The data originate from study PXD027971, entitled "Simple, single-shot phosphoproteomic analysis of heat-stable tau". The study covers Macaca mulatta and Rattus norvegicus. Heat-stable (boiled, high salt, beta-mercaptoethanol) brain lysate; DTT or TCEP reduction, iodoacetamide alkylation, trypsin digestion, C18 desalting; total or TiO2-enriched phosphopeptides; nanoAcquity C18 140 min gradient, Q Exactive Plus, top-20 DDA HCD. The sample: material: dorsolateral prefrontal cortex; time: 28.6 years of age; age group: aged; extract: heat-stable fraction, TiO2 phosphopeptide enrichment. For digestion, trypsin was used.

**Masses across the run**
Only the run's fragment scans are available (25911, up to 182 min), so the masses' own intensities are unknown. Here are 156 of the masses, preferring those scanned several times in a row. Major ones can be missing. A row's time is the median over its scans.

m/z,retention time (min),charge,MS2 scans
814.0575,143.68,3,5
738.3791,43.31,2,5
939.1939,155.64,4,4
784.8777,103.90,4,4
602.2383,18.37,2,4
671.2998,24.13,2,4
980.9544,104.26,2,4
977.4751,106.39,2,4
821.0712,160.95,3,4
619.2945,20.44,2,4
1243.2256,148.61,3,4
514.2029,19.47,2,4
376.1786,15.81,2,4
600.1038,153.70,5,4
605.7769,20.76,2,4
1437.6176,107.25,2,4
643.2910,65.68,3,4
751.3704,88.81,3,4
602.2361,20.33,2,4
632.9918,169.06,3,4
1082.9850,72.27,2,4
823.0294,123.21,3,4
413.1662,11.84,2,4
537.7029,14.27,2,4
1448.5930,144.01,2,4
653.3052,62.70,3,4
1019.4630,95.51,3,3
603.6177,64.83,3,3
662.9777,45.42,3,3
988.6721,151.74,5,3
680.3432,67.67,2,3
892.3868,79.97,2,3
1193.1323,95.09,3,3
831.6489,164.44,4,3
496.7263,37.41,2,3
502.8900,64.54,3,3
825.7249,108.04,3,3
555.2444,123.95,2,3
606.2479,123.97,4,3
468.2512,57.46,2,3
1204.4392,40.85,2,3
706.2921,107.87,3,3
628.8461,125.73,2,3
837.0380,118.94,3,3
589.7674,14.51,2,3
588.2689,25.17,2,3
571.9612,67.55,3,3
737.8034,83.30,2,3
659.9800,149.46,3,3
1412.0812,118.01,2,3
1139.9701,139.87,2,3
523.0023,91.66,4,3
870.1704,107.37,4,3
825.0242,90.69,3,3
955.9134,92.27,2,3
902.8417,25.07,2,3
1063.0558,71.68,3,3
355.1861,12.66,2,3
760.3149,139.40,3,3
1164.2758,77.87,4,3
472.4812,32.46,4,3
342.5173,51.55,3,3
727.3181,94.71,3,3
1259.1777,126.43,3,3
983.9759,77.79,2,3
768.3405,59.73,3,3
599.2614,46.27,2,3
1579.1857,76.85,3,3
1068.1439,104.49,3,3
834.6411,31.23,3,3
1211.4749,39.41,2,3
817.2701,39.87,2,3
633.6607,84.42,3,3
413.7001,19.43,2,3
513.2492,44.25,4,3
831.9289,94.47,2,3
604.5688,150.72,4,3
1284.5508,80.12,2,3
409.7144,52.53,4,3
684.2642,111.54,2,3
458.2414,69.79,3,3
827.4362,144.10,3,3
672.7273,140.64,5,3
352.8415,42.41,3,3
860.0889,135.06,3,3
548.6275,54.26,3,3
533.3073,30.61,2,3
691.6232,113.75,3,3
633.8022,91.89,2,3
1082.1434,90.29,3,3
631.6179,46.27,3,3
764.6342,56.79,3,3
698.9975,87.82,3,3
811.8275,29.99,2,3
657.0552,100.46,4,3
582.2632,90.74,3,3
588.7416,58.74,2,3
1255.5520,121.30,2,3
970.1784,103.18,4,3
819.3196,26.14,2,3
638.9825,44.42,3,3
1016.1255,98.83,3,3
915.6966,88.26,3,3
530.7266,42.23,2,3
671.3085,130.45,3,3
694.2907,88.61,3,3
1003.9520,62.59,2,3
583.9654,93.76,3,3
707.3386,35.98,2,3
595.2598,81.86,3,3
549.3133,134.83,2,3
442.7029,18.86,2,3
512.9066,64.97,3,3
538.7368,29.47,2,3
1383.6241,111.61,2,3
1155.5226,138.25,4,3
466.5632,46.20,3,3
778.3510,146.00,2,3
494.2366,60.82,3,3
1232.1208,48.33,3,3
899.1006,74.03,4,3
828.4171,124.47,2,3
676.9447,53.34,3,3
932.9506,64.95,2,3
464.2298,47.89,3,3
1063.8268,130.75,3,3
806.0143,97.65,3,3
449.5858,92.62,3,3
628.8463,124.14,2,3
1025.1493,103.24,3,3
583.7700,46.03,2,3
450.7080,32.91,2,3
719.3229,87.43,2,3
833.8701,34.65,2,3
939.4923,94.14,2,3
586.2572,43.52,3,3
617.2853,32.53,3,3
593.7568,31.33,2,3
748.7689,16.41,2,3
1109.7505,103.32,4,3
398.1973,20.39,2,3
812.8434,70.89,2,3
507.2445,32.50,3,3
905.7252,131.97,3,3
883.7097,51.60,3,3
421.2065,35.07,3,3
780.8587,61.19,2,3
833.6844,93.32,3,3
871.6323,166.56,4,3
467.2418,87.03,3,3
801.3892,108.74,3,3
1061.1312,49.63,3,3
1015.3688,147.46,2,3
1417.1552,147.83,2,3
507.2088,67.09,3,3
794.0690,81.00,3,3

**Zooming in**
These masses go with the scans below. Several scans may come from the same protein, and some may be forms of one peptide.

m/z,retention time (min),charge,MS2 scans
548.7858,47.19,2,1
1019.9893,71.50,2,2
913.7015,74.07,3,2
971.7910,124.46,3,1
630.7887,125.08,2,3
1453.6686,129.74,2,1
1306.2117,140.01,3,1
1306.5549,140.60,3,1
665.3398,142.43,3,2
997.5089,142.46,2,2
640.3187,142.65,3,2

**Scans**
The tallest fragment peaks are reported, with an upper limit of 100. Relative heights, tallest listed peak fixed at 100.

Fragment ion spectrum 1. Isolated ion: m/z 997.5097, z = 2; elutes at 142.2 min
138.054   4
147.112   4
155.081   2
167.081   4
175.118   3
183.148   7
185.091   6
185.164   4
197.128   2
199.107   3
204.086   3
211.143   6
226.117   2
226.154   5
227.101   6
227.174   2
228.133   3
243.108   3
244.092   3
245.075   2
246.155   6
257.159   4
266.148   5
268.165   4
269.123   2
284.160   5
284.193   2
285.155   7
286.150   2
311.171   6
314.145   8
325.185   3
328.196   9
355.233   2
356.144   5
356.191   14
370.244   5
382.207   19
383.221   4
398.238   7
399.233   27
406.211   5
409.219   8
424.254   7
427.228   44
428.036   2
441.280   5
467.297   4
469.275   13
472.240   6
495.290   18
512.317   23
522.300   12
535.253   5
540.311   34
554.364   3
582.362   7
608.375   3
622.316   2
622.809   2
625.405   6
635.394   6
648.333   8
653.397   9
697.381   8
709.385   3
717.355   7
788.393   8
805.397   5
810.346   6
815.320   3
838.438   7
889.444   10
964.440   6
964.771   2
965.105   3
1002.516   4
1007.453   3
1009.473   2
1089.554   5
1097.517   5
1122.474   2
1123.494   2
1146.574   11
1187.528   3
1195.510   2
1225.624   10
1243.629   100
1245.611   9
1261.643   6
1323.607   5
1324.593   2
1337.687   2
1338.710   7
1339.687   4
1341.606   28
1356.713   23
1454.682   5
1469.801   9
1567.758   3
Candidate sequences:
  AAGGGLILPGSLTAS[+79.9663]LEC[+57.0215]VK (prob. 0.98)
From: APC membrane recruitment protein 2 (AMER2, F7HQM9)
Labelled peaks: [(147.112, "y1+"), (406.211, "y3+"), (535.253, "y4+"), (648.333, "y5+"), (1187.528, "y10+"), (1341.606, "y12+"), (1454.682, "y13+"), (1567.758, "y14+"), (314.145, "b5+"), (427.228, "b6+"), (540.311, "b7+"), (653.397, "b8+"), (717.355, "y6-H3PO4+"), (788.393, "y7-H3PO4+"), (889.444, "y8-H3PO4+"), (1002.516, "y9-H3PO4+"), (1089.554, "y10-H3PO4+"), (1146.574, "y11-H3PO4+"), (1243.629, "y12-H3PO4+"), (1323.607, "y12-H2O+"), (1324.593, "y12-NH3+"), (622.316, "y12-H3PO4++"), (1356.713, "y13-H3PO4+"), (1469.801, "y14-H3PO4+"), (409.219, "b6-H2O+"), (522.300, "b7-H2O+"), (635.394, "b8-H2O+"), (286.150, "a5+"), (399.233, "a6+"), (512.317, "a7+"), (625.405, "a8+"), (155.081, "internal PG"), (183.148, "internal LP-CO"), (211.143, "internal LP"), (227.174, "internal LI"), (228.133, "internal GGL"), (243.108, "internal AGGG"), (268.165, "internal LPG"), (284.193, "internal GLI"), (285.155, "internal GGGL")]

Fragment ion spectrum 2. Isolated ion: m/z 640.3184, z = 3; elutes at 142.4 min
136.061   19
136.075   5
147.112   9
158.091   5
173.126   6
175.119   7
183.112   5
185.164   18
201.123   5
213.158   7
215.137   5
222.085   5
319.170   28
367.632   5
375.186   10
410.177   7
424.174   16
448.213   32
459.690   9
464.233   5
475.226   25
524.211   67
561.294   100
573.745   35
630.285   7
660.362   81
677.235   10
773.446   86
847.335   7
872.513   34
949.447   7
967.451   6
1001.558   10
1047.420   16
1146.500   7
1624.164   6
Candidate sequences:
  SRT[+79.9663]HDGLAEVLVLESGR (prob. 0.70)
  S[+79.9663]RTHDGLAEVLVLESGR (prob. 0.30)
From: APC membrane recruitment protein 2 (AMER2, F7HQM9)
Labelled peaks for the first candidate: [(175.119, "y1+"), (319.170, "y3+"), (448.213, "y4+"), (561.294, "y5+"), (660.362, "y6+"), (773.446, "y7+"), (872.513, "y8+"), (1001.558, "y9+"), (677.235, "b5+"), (367.632, "b6++"), (847.335, "b7+"), (424.174, "b7++"), (459.690, "b8++"), (1047.420, "b9+"), (524.211, "b9++"), (573.745, "b10++"), (630.285, "b11++"), (158.091, "y1-NH3+"), (464.233, "b4-H3PO4+"), (375.186, "b7-H3PO4++"), (949.447, "b9-H3PO4+"), (475.226, "b9-H3PO4++"), (185.164, "internal VL-CO"), (213.158, "internal VL")]

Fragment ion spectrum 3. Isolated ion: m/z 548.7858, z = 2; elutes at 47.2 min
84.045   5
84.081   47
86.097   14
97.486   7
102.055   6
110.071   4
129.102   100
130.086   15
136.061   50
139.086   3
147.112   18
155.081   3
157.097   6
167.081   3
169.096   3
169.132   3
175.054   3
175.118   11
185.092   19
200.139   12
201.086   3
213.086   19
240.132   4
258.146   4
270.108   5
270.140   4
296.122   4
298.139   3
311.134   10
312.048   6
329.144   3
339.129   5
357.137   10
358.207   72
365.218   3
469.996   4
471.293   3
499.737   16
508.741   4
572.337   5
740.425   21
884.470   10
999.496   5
Candidate sequences:
  PDGSPATLPGGK (prob. 0.99)
From: APC membrane recruitment protein 2 (AMER2, F7HQM9)
Labelled peaks: [(147.112, "y1+"), (358.207, "y4+"), (471.293, "y5+"), (572.337, "y6+"), (740.425, "y8+"), (884.470, "y10+"), (999.496, "y11+"), (213.086, "b2+"), (270.108, "b3+"), (357.137, "b4+"), (129.102, "y1-H2O+"), (130.086, "y1-NH3+"), (339.129, "b4-H2O+"), (185.092, "a2+"), (329.144, "a4+"), (155.081, "internal PG"), (169.096, "internal PA"), (84.081, "immonium K-NH3"), (86.097, "immonium L/I")]

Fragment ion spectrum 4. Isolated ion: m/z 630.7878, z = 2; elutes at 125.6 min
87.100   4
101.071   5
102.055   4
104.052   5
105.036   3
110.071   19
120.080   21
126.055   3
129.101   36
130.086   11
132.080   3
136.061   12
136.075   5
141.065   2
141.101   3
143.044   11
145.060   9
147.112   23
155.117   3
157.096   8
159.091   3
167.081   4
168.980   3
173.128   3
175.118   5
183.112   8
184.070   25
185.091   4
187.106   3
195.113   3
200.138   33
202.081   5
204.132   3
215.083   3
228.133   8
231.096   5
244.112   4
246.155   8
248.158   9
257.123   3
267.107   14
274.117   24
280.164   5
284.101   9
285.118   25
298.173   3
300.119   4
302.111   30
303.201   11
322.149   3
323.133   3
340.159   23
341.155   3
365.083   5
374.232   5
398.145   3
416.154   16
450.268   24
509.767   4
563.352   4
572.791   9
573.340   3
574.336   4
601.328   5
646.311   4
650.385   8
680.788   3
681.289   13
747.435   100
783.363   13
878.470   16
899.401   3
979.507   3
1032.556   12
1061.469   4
Candidate sequences:
  SGGT[+79.9663]MPSIFGVK (prob. 0.85)
  S[+79.9663]GGTMPSIFGVK (prob. 0.15)
From: APC membrane recruitment protein 2 (AMER2, F7HQM9)
Labelled peaks for the first candidate: [(147.112, "y1+"), (303.201, "y3+"), (450.268, "y4+"), (563.352, "y5+"), (650.385, "y6+"), (747.435, "y7+"), (878.470, "y8+"), (145.060, "b2+"), (202.081, "b3+"), (129.101, "y1-H2O+"), (130.086, "y1-NH3+"), (509.767, "y10-H3PO4++"), (184.070, "b3-H2O+"), (285.118, "b4-H3PO4+"), (365.083, "b4-H2O+"), (416.154, "b5-H3PO4+"), (157.096, "internal GV"), (167.081, "internal PS-H2O"), (185.091, "internal PS"), (280.164, "internal PSI-H2O"), (298.173, "internal PSI"), (601.328, "internal PSIFGV"), (104.052, "immonium M"), (120.080, "immonium F")]

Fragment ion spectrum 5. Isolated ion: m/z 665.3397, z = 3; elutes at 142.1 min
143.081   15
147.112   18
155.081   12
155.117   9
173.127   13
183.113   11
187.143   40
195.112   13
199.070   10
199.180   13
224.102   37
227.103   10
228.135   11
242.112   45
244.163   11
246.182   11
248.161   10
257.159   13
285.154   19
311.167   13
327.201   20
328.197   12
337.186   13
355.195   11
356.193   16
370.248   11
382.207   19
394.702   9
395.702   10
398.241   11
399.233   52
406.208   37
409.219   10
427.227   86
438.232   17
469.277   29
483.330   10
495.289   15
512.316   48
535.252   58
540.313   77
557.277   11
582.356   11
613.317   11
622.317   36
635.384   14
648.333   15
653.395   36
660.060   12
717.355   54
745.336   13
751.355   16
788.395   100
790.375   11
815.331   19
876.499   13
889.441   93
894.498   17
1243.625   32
Same neutral mass as scan 1, in a different charge state and at about the same time. Recurring here: that scan's b6+, b7+, b8+, y1+, y3+, y4+ and y5+.
Candidate sequences:
  AAGGGLILPGSLTAS[+79.9663]LEC[+57.0215]VK (prob. 0.99)
From: APC membrane recruitment protein 2 (AMER2, F7HQM9)
Labelled peaks: [(147.112, "y1+"), (246.182, "y2+"), (406.208, "y3+"), (535.252, "y4+"), (648.333, "y5+"), (815.331, "y6+"), (143.081, "b2+"), (427.227, "b6+"), (540.313, "b7+"), (653.395, "b8+"), (894.498, "b11+"), (717.355, "y6-H3PO4+"), (788.395, "y7-H3PO4+"), (394.702, "y7-H3PO4++"), (889.441, "y8-H3PO4+"), (1243.625, "y12-H3PO4+"), (622.317, "y12-H3PO4++"), (409.219, "b6-H2O+"), (635.384, "b8-H2O+"), (399.233, "a6+"), (512.316, "a7+"), (155.081, "internal PG"), (224.102, "internal PGS-H2O"), (228.135, "internal GGL"), (242.112, "internal PGS"), (285.154, "internal GGGL"), (355.195, "internal LPGS")]

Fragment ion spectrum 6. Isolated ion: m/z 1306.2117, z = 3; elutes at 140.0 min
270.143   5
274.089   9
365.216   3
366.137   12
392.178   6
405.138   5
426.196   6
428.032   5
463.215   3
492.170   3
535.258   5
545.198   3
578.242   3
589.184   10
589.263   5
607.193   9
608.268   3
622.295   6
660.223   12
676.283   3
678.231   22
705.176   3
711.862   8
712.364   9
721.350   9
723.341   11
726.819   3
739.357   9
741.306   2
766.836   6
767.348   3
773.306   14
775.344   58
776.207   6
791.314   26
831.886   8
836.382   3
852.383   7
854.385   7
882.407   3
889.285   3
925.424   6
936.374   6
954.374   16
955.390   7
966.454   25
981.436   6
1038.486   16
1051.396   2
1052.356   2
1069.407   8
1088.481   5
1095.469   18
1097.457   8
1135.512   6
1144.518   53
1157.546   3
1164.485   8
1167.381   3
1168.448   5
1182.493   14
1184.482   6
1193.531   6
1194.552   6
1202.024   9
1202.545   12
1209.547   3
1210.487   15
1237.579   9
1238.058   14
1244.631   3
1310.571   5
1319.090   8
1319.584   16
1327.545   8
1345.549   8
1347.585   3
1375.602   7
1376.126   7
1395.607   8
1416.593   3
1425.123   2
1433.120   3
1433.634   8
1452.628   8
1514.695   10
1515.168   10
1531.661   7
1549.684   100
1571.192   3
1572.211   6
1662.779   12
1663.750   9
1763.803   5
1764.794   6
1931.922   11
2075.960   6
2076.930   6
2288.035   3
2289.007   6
Candidate sequences:
  DSYS[+79.9663]GDALYDLYADPDGSPATLPGGKDNEETSC[+57.0215]LSR (prob. 0.60)
  DS[+79.9663]YSGDALYDLYADPDGSPATLPGGKDNEETSC[+57.0215]LSR (prob. 0.35)
From: APC membrane recruitment protein 2 (AMER2, F7HQM9)
Labelled peaks for the first candidate: [(535.258, "y4+"), (622.295, "y5+"), (723.341, "y6+"), (852.383, "y7+"), (981.436, "y8+"), (1095.469, "y9+"), (1210.487, "y10+"), (1395.607, "y12+"), (1452.628, "y13+"), (726.819, "y13++"), (1549.684, "y14+"), (775.344, "y14++"), (1662.779, "y15+"), (831.886, "y15++"), (1763.803, "y16+"), (882.407, "y16++"), (1931.922, "y18+"), (966.454, "y18++"), (2075.960, "y20+"), (1038.486, "y20++"), (2288.035, "y22+"), (1144.518, "y22++"), (1202.024, "y23++"), (1319.090, "y25++"), (1375.602, "y26++"), (1433.120, "y27++"), (1514.695, "y28++"), (1571.192, "y29++"), (705.176, "b6+"), (776.207, "b7+"), (889.285, "b8+"), (1052.356, "b9+"), (1167.381, "b10+"), (1531.661, "y14-H2O+"), (766.836, "y14-NH3++"), (1135.512, "y22-H2O++"), (1193.531, "y23-NH3++"), (1310.571, "y25-NH3++"), (492.170, "b5-H3PO4+"), (607.193, "b6-H3PO4+"), (678.231, "b7-H3PO4+"), (791.314, "b8-H3PO4+"), (954.374, "b9-H3PO4+"), (1069.407, "b10-H3PO4+"), (1182.493, "b11-H3PO4+"), (1345.549, "b12-H3PO4+"), (1416.593, "b13-H3PO4+"), (270.143, "internal PAT"), (392.178, "internal LYD"), (463.215, "internal DALY"), (1319.584, "y25++ 13C"), (1433.634, "y27++ 13C"), (1764.794, "y16+ 13C")]

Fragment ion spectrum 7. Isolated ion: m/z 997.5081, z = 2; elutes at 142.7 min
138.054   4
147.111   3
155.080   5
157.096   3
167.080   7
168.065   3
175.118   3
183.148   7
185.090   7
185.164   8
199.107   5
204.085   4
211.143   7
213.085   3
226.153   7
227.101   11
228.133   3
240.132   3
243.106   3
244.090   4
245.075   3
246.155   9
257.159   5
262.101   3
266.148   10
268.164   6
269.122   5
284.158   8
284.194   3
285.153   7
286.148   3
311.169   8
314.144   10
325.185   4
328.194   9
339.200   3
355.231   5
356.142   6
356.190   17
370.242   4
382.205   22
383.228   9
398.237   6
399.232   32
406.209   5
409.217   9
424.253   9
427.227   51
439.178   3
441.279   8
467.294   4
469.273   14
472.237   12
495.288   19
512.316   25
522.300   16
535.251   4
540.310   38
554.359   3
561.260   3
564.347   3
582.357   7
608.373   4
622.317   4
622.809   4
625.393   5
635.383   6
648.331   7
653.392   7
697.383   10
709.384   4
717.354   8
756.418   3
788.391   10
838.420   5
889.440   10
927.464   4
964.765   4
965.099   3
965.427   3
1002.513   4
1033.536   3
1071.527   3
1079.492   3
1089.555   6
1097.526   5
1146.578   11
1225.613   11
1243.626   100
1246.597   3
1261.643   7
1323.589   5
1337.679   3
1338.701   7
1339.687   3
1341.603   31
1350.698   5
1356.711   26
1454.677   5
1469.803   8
The same precursor as scan 1. Recurring here: that scan's b7+, b8+, y1+, y3+, y4+, y5+, y12+ and y13+.
Candidate sequences:
  AAGGGLILPGSLTAS[+79.9663]LEC[+57.0215]VK (prob. 0.98)
From: APC membrane recruitment protein 2 (AMER2, F7HQM9)
Labelled peaks: [(147.111, "y1+"), (406.209, "y3+"), (535.251, "y4+"), (648.331, "y5+"), (1341.603, "y12+"), (1454.677, "y13+"), (314.144, "b5+"), (427.227, "b6+"), (540.310, "b7+"), (653.392, "b8+"), (717.354, "y6-H3PO4+"), (788.391, "y7-H3PO4+"), (889.440, "y8-H3PO4+"), (1002.513, "y9-H3PO4+"), (1089.555, "y10-H3PO4+"), (1146.578, "y11-H3PO4+"), (1243.626, "y12-H3PO4+"), (1323.589, "y12-H2O+"), (622.317, "y12-H3PO4++"), (1356.711, "y13-H3PO4+"), (1469.803, "y14-H3PO4+"), (409.217, "b6-H2O+"), (522.300, "b7-H2O+"), (635.383, "b8-H2O+"), (286.148, "a5+"), (399.232, "a6+"), (512.316, "a7+"), (155.080, "internal PG"), (183.148, "internal LP-CO"), (211.143, "internal LP"), (228.133, "internal GGL"), (243.106, "internal AGGG"), (268.164, "internal LPG"), (284.194, "internal GLI"), (285.153, "internal GGGL")]

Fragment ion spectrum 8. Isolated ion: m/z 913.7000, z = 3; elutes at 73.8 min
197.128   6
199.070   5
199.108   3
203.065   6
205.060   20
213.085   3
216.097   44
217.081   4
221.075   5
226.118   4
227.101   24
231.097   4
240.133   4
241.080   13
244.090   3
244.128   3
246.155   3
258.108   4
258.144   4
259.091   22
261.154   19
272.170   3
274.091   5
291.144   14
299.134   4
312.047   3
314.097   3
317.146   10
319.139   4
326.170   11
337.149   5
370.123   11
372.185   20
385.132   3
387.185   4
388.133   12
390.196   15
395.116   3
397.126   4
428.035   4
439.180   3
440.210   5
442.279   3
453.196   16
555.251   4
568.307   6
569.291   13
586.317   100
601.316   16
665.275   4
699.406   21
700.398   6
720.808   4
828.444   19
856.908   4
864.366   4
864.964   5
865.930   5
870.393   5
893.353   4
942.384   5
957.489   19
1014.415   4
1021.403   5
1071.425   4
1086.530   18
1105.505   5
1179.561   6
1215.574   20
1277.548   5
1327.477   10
Candidate sequences:
  SQTT[+79.9663]TGRDS[+79.9663]DTDVEEEELPVENK (prob. 0.20)
  SQTTTGRDS[+79.9663]DT[+79.9663]DVEEEELPVENK (prob. 0.20)
  SQTTT[+79.9663]GRDS[+79.9663]DTDVEEEELPVENK (prob. 0.20)
  SQTT[+79.9663]TGRDSDT[+79.9663]DVEEEELPVENK (prob. 0.15)
  anything else (prob. 0.25)
From: Mediator of DNA damage checkpoint protein 1 (MDC1, Q5TM68), if the peptide is right
Labelled peaks for the first candidate: [(261.154, "y2+"), (390.196, "y3+"), (586.317, "y5+"), (699.406, "y6+"), (828.444, "y7+"), (957.489, "y8+"), (1086.530, "y9+"), (1215.574, "y10+"), (216.097, "b2+"), (317.146, "b3+"), (244.128, "y2-NH3+"), (372.185, "y3-H2O+"), (568.307, "y5-H2O+"), (569.291, "y5-NH3+"), (1277.548, "y22-H3PO4++"), (199.070, "b2-NH3+"), (299.134, "b3-H2O+"), (1327.477, "b12-H3PO4+"), (197.128, "internal PV"), (217.081, "internal DT"), (231.097, "internal EE-CO"), (241.080, "internal EE-H2O"), (244.090, "internal EN"), (259.091, "internal EE"), (326.170, "internal PVE"), (370.123, "internal EEE-H2O"), (388.133, "internal EEE")]

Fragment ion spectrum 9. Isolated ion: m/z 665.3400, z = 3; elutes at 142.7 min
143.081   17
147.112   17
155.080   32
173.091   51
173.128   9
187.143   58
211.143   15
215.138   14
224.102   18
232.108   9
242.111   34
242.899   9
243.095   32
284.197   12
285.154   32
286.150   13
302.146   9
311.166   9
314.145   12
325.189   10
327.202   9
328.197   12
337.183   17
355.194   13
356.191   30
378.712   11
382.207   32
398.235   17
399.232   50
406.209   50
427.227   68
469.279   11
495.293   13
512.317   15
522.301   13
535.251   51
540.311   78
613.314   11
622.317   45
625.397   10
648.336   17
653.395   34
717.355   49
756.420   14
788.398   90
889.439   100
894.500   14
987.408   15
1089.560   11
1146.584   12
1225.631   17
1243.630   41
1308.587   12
The same precursor as scan 5. Shared peaks include that scan's b6+, b7+, b8+, b11+, y1+, y3+, y4+ and y5+.
Candidate sequences:
  AAGGGLILPGSLTAS[+79.9663]LEC[+57.0215]VK (prob. 0.99)
From: APC membrane recruitment protein 2 (AMER2, F7HQM9)
Labelled peaks: [(147.112, "y1+"), (406.209, "y3+"), (535.251, "y4+"), (648.336, "y5+"), (987.408, "y8+"), (143.081, "b2+"), (314.145, "b5+"), (427.227, "b6+"), (540.311, "b7+"), (653.395, "b8+"), (894.500, "b11+"), (717.355, "y6-H3PO4+"), (788.398, "y7-H3PO4+"), (889.439, "y8-H3PO4+"), (1089.560, "y10-H3PO4+"), (1146.584, "y11-H3PO4+"), (1243.630, "y12-H3PO4+"), (622.317, "y12-H3PO4++"), (522.301, "b7-H2O+"), (286.150, "a5+"), (399.232, "a6+"), (512.317, "a7+"), (625.397, "a8+"), (155.080, "internal PG"), (173.091, "internal TA"), (187.143, "internal LT-CO"), (211.143, "internal LP"), (215.138, "internal LT"), (224.102, "internal PGS-H2O"), (242.111, "internal PGS"), (284.197, "internal GLI"), (285.154, "internal GGGL"), (355.194, "internal LPGS")]

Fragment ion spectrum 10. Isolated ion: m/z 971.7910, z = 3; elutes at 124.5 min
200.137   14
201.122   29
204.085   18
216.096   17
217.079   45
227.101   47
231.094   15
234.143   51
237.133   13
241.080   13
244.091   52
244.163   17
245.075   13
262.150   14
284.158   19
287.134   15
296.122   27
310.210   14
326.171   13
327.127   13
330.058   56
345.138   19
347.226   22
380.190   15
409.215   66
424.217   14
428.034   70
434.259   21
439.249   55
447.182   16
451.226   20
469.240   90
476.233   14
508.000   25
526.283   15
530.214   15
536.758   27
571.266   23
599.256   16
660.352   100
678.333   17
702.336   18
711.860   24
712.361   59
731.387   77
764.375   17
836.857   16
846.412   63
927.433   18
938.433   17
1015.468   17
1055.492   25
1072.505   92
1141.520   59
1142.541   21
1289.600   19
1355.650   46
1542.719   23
Candidate sequences:
  SLGTGAPVIESPYGETIS[+79.9663]PEDAPESISK with an M+2 precursor (prob. 0.90)
From: RRM domain-containing protein (EGK_20728, A0A8J8YSW5)
Labelled peaks: [(234.143, "y2+"), (347.226, "y3+"), (434.259, "y4+"), (660.352, "y6+"), (731.387, "y7+"), (846.412, "y8+"), (1072.505, "y10+"), (536.758, "y10++"), (201.122, "b2+"), (1141.520, "y11-H3PO4+"), (571.266, "y11-H3PO4++"), (1355.650, "y13-H3PO4+"), (678.333, "y13-H3PO4++"), (469.240, "b6-H2O+"), (216.096, "internal GTG"), (217.079, "internal ES"), (227.101, "internal PE"), (231.094, "internal ET"), (245.075, "internal ED"), (287.134, "internal GTGA"), (310.210, "internal PVI"), (439.249, "internal PVIE"), (447.182, "internal PYGE"), (526.283, "internal PVIES")]

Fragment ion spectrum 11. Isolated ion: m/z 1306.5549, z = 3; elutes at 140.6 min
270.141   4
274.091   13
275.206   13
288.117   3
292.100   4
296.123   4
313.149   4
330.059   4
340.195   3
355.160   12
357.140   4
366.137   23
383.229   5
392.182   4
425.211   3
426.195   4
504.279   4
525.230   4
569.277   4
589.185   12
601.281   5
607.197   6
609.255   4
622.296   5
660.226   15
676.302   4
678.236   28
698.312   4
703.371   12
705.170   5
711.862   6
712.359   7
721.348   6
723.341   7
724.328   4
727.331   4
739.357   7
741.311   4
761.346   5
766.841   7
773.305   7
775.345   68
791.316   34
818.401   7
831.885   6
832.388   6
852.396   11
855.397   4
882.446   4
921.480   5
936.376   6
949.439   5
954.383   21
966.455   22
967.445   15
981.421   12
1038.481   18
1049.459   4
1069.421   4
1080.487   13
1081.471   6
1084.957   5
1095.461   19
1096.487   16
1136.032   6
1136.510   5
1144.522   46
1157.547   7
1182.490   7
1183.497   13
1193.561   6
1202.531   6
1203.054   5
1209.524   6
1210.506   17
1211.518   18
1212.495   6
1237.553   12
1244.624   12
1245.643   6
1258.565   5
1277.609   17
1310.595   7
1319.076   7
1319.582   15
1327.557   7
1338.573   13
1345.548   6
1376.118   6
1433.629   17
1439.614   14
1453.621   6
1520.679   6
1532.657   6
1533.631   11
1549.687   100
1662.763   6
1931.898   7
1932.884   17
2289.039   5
Candidate sequences:
  DSYS[+79.9663]GDALYDLYADPDGSPATLPGGKDNEETSC[+57.0215]LSR with an M+1 precursor (prob. 0.60)
  DS[+79.9663]YSGDALYDLYADPDGSPATLPGGKDNEETSC[+57.0215]LSR with an M+1 precursor (prob. 0.40)
From: APC membrane recruitment protein 2 (AMER2, F7HQM9)
Labelled peaks for the first candidate: [(622.296, "y5+"), (723.341, "y6+"), (852.396, "y7+"), (981.421, "y8+"), (1095.461, "y9+"), (1210.506, "y10+"), (1338.573, "y11+"), (698.312, "y12++"), (1549.687, "y14+"), (775.345, "y14++"), (1662.763, "y15+"), (831.885, "y15++"), (1931.898, "y18+"), (966.455, "y18++"), (1038.481, "y20++"), (1144.522, "y22++"), (1237.553, "y24++"), (1319.076, "y25++"), (705.170, "b6+"), (1532.657, "y14-NH3+"), (766.841, "y14-NH3++"), (607.197, "b6-H3PO4+"), (678.236, "b7-H3PO4+"), (791.316, "b8-H3PO4+"), (954.383, "b9-H3PO4+"), (1182.490, "b11-H3PO4+"), (1345.548, "b12-H3PO4+"), (270.141, "internal PAT"), (313.149, "internal GSPA"), (340.195, "internal PGGK"), (357.140, "internal PDGS"), (383.229, "internal PATL"), (392.182, "internal LYD"), (525.230, "internal PDGSPA"), (832.388, "y15++ 13C"), (1183.497, "b11-H3PO4+ 13C"), (1211.518, "y10+ 13C"), (1319.582, "y25++ 13C")]

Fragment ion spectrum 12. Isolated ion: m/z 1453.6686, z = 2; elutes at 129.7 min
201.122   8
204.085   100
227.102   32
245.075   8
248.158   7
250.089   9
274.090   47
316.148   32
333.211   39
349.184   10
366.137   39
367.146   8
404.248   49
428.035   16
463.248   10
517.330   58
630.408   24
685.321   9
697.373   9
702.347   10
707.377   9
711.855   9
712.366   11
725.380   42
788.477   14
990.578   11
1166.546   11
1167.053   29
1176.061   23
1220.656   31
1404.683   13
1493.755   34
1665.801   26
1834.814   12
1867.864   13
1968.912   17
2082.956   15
Candidate sequences:
  T[+79.9663]SSLSPGLNTSN[+0.9840]GDGSETETTSAILASVK with an M+1 precursor (prob. 0.85)
  anything else (prob. 0.15)
From: Catenin delta 2 (CTNND2, F7F975)
Labelled peaks: [(333.211, "y3+"), (404.248, "y4+"), (517.330, "y5+"), (630.408, "y6+"), (788.477, "y8+"), (990.578, "y10+"), (1220.656, "y12+"), (1493.755, "y15+"), (1665.801, "y17+"), (1867.864, "y19+"), (1968.912, "y20+"), (2082.956, "y21+"), (1166.546, "y24-H2O++"), (1167.053, "y24-NH3++"), (725.380, "b8-H3PO4+"), (201.122, "internal SL")]

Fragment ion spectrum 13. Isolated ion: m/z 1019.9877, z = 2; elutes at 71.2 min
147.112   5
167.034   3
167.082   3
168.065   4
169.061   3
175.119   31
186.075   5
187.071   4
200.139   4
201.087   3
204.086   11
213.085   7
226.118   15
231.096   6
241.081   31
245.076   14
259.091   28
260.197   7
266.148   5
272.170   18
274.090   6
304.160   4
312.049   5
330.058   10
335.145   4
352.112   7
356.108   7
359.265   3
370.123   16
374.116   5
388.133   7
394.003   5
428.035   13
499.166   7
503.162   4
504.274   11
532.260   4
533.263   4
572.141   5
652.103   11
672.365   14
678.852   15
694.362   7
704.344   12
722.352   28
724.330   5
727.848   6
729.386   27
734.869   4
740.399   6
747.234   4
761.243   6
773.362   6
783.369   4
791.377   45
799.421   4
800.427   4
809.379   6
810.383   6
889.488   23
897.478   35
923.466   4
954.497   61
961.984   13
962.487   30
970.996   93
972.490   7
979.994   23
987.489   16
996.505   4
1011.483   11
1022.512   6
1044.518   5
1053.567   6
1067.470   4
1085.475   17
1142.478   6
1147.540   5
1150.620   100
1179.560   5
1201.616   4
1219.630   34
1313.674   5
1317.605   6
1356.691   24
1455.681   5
Candidate sequences:
  GQGTLQHS[+79.9663]PVGPAGPASIER (prob. 0.99)
From: RRM domain-containing protein (EGK_20728, A0A8J8YSW5)
Labelled peaks: [(175.119, "y1+"), (304.160, "y2+"), (504.274, "y4+"), (672.365, "y6+"), (729.386, "y7+"), (800.427, "y8+"), (897.478, "y9+"), (954.497, "y10+"), (1053.567, "y11+"), (1150.620, "y12+"), (1317.605, "y13+"), (727.848, "y14++"), (722.352, "b7+"), (1085.475, "b10+"), (1219.630, "y13-H3PO4+"), (1356.691, "y14-H3PO4+"), (678.852, "y14-H3PO4++"), (799.421, "y16-H3PO4++"), (169.061, "b2-NH3+"), (704.344, "b7-H2O+"), (791.377, "b8-H3PO4+"), (987.489, "b10-H3PO4+"), (1067.470, "b10-H2O+"), (1044.518, "b11-H3PO4+"), (694.362, "a7+"), (970.996, "precursor-H3PO4++"), (1011.483, "precursor-NH3++"), (226.118, "internal GPA")]

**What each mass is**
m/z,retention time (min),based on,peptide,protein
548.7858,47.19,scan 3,PDGSPATLPGGK,AMER2
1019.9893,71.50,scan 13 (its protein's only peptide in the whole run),GQGTLQHS[+79.9663]PVGPAGPASIER,RRM domain-containing protein (A0A8J8YSW5) (rests on one peptide)
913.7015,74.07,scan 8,SQTT[+79.9663]TGRDS[+79.9663]DTDVEEEELPVENK (only a guess),"MDC1, if the peptide is right"
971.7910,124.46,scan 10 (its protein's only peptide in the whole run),SLGTGAPVIESPYGETIS[+79.9663]PEDAPESISK with an M+2 precursor,RRM domain-containing protein (A0A8J8YSW5) (rests on one peptide)
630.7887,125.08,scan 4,SGGT[+79.9663]MPSIFGVK (site uncertain),AMER2
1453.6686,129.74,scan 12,T[+79.9663]SSLSPGLNTSN[+0.9840]GDGSETETTSAILASVK with an M+1 precursor,CTNND2
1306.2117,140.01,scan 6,DSYS[+79.9663]GDALYDLYADPDGSPATLPGGKDNEETSC[+57.0215]LSR (site uncertain),AMER2
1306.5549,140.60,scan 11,DSYS[+79.9663]GDALYDLYADPDGSPATLPGGKDNEETSC[+57.0215]LSR with an M+1 precursor (site uncertain),AMER2
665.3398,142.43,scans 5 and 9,AAGGGLILPGSLTAS[+79.9663]LEC[+57.0215]VK,AMER2
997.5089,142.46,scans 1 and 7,AAGGGLILPGSLTAS[+79.9663]LEC[+57.0215]VK,AMER2
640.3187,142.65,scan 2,SRT[+79.9663]HDGLAEVLVLESGR (site uncertain),AMER2

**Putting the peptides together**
- Scans 1, 2, 3, 4, 5, 6, 7, 9 and 11: 5 peptides of APC membrane recruitment protein 2 (AMER2, F7HQM9). These scans cover residues 74-85, 101-117, 217-236 and 427-462 of its 550 residues.
- Scans 10 and 13: 2 peptides of RRM domain-containing protein (EGK_20728, A0A8J8YSW5). These scans cover residues 103-130 and 295-314 of its 597 residues.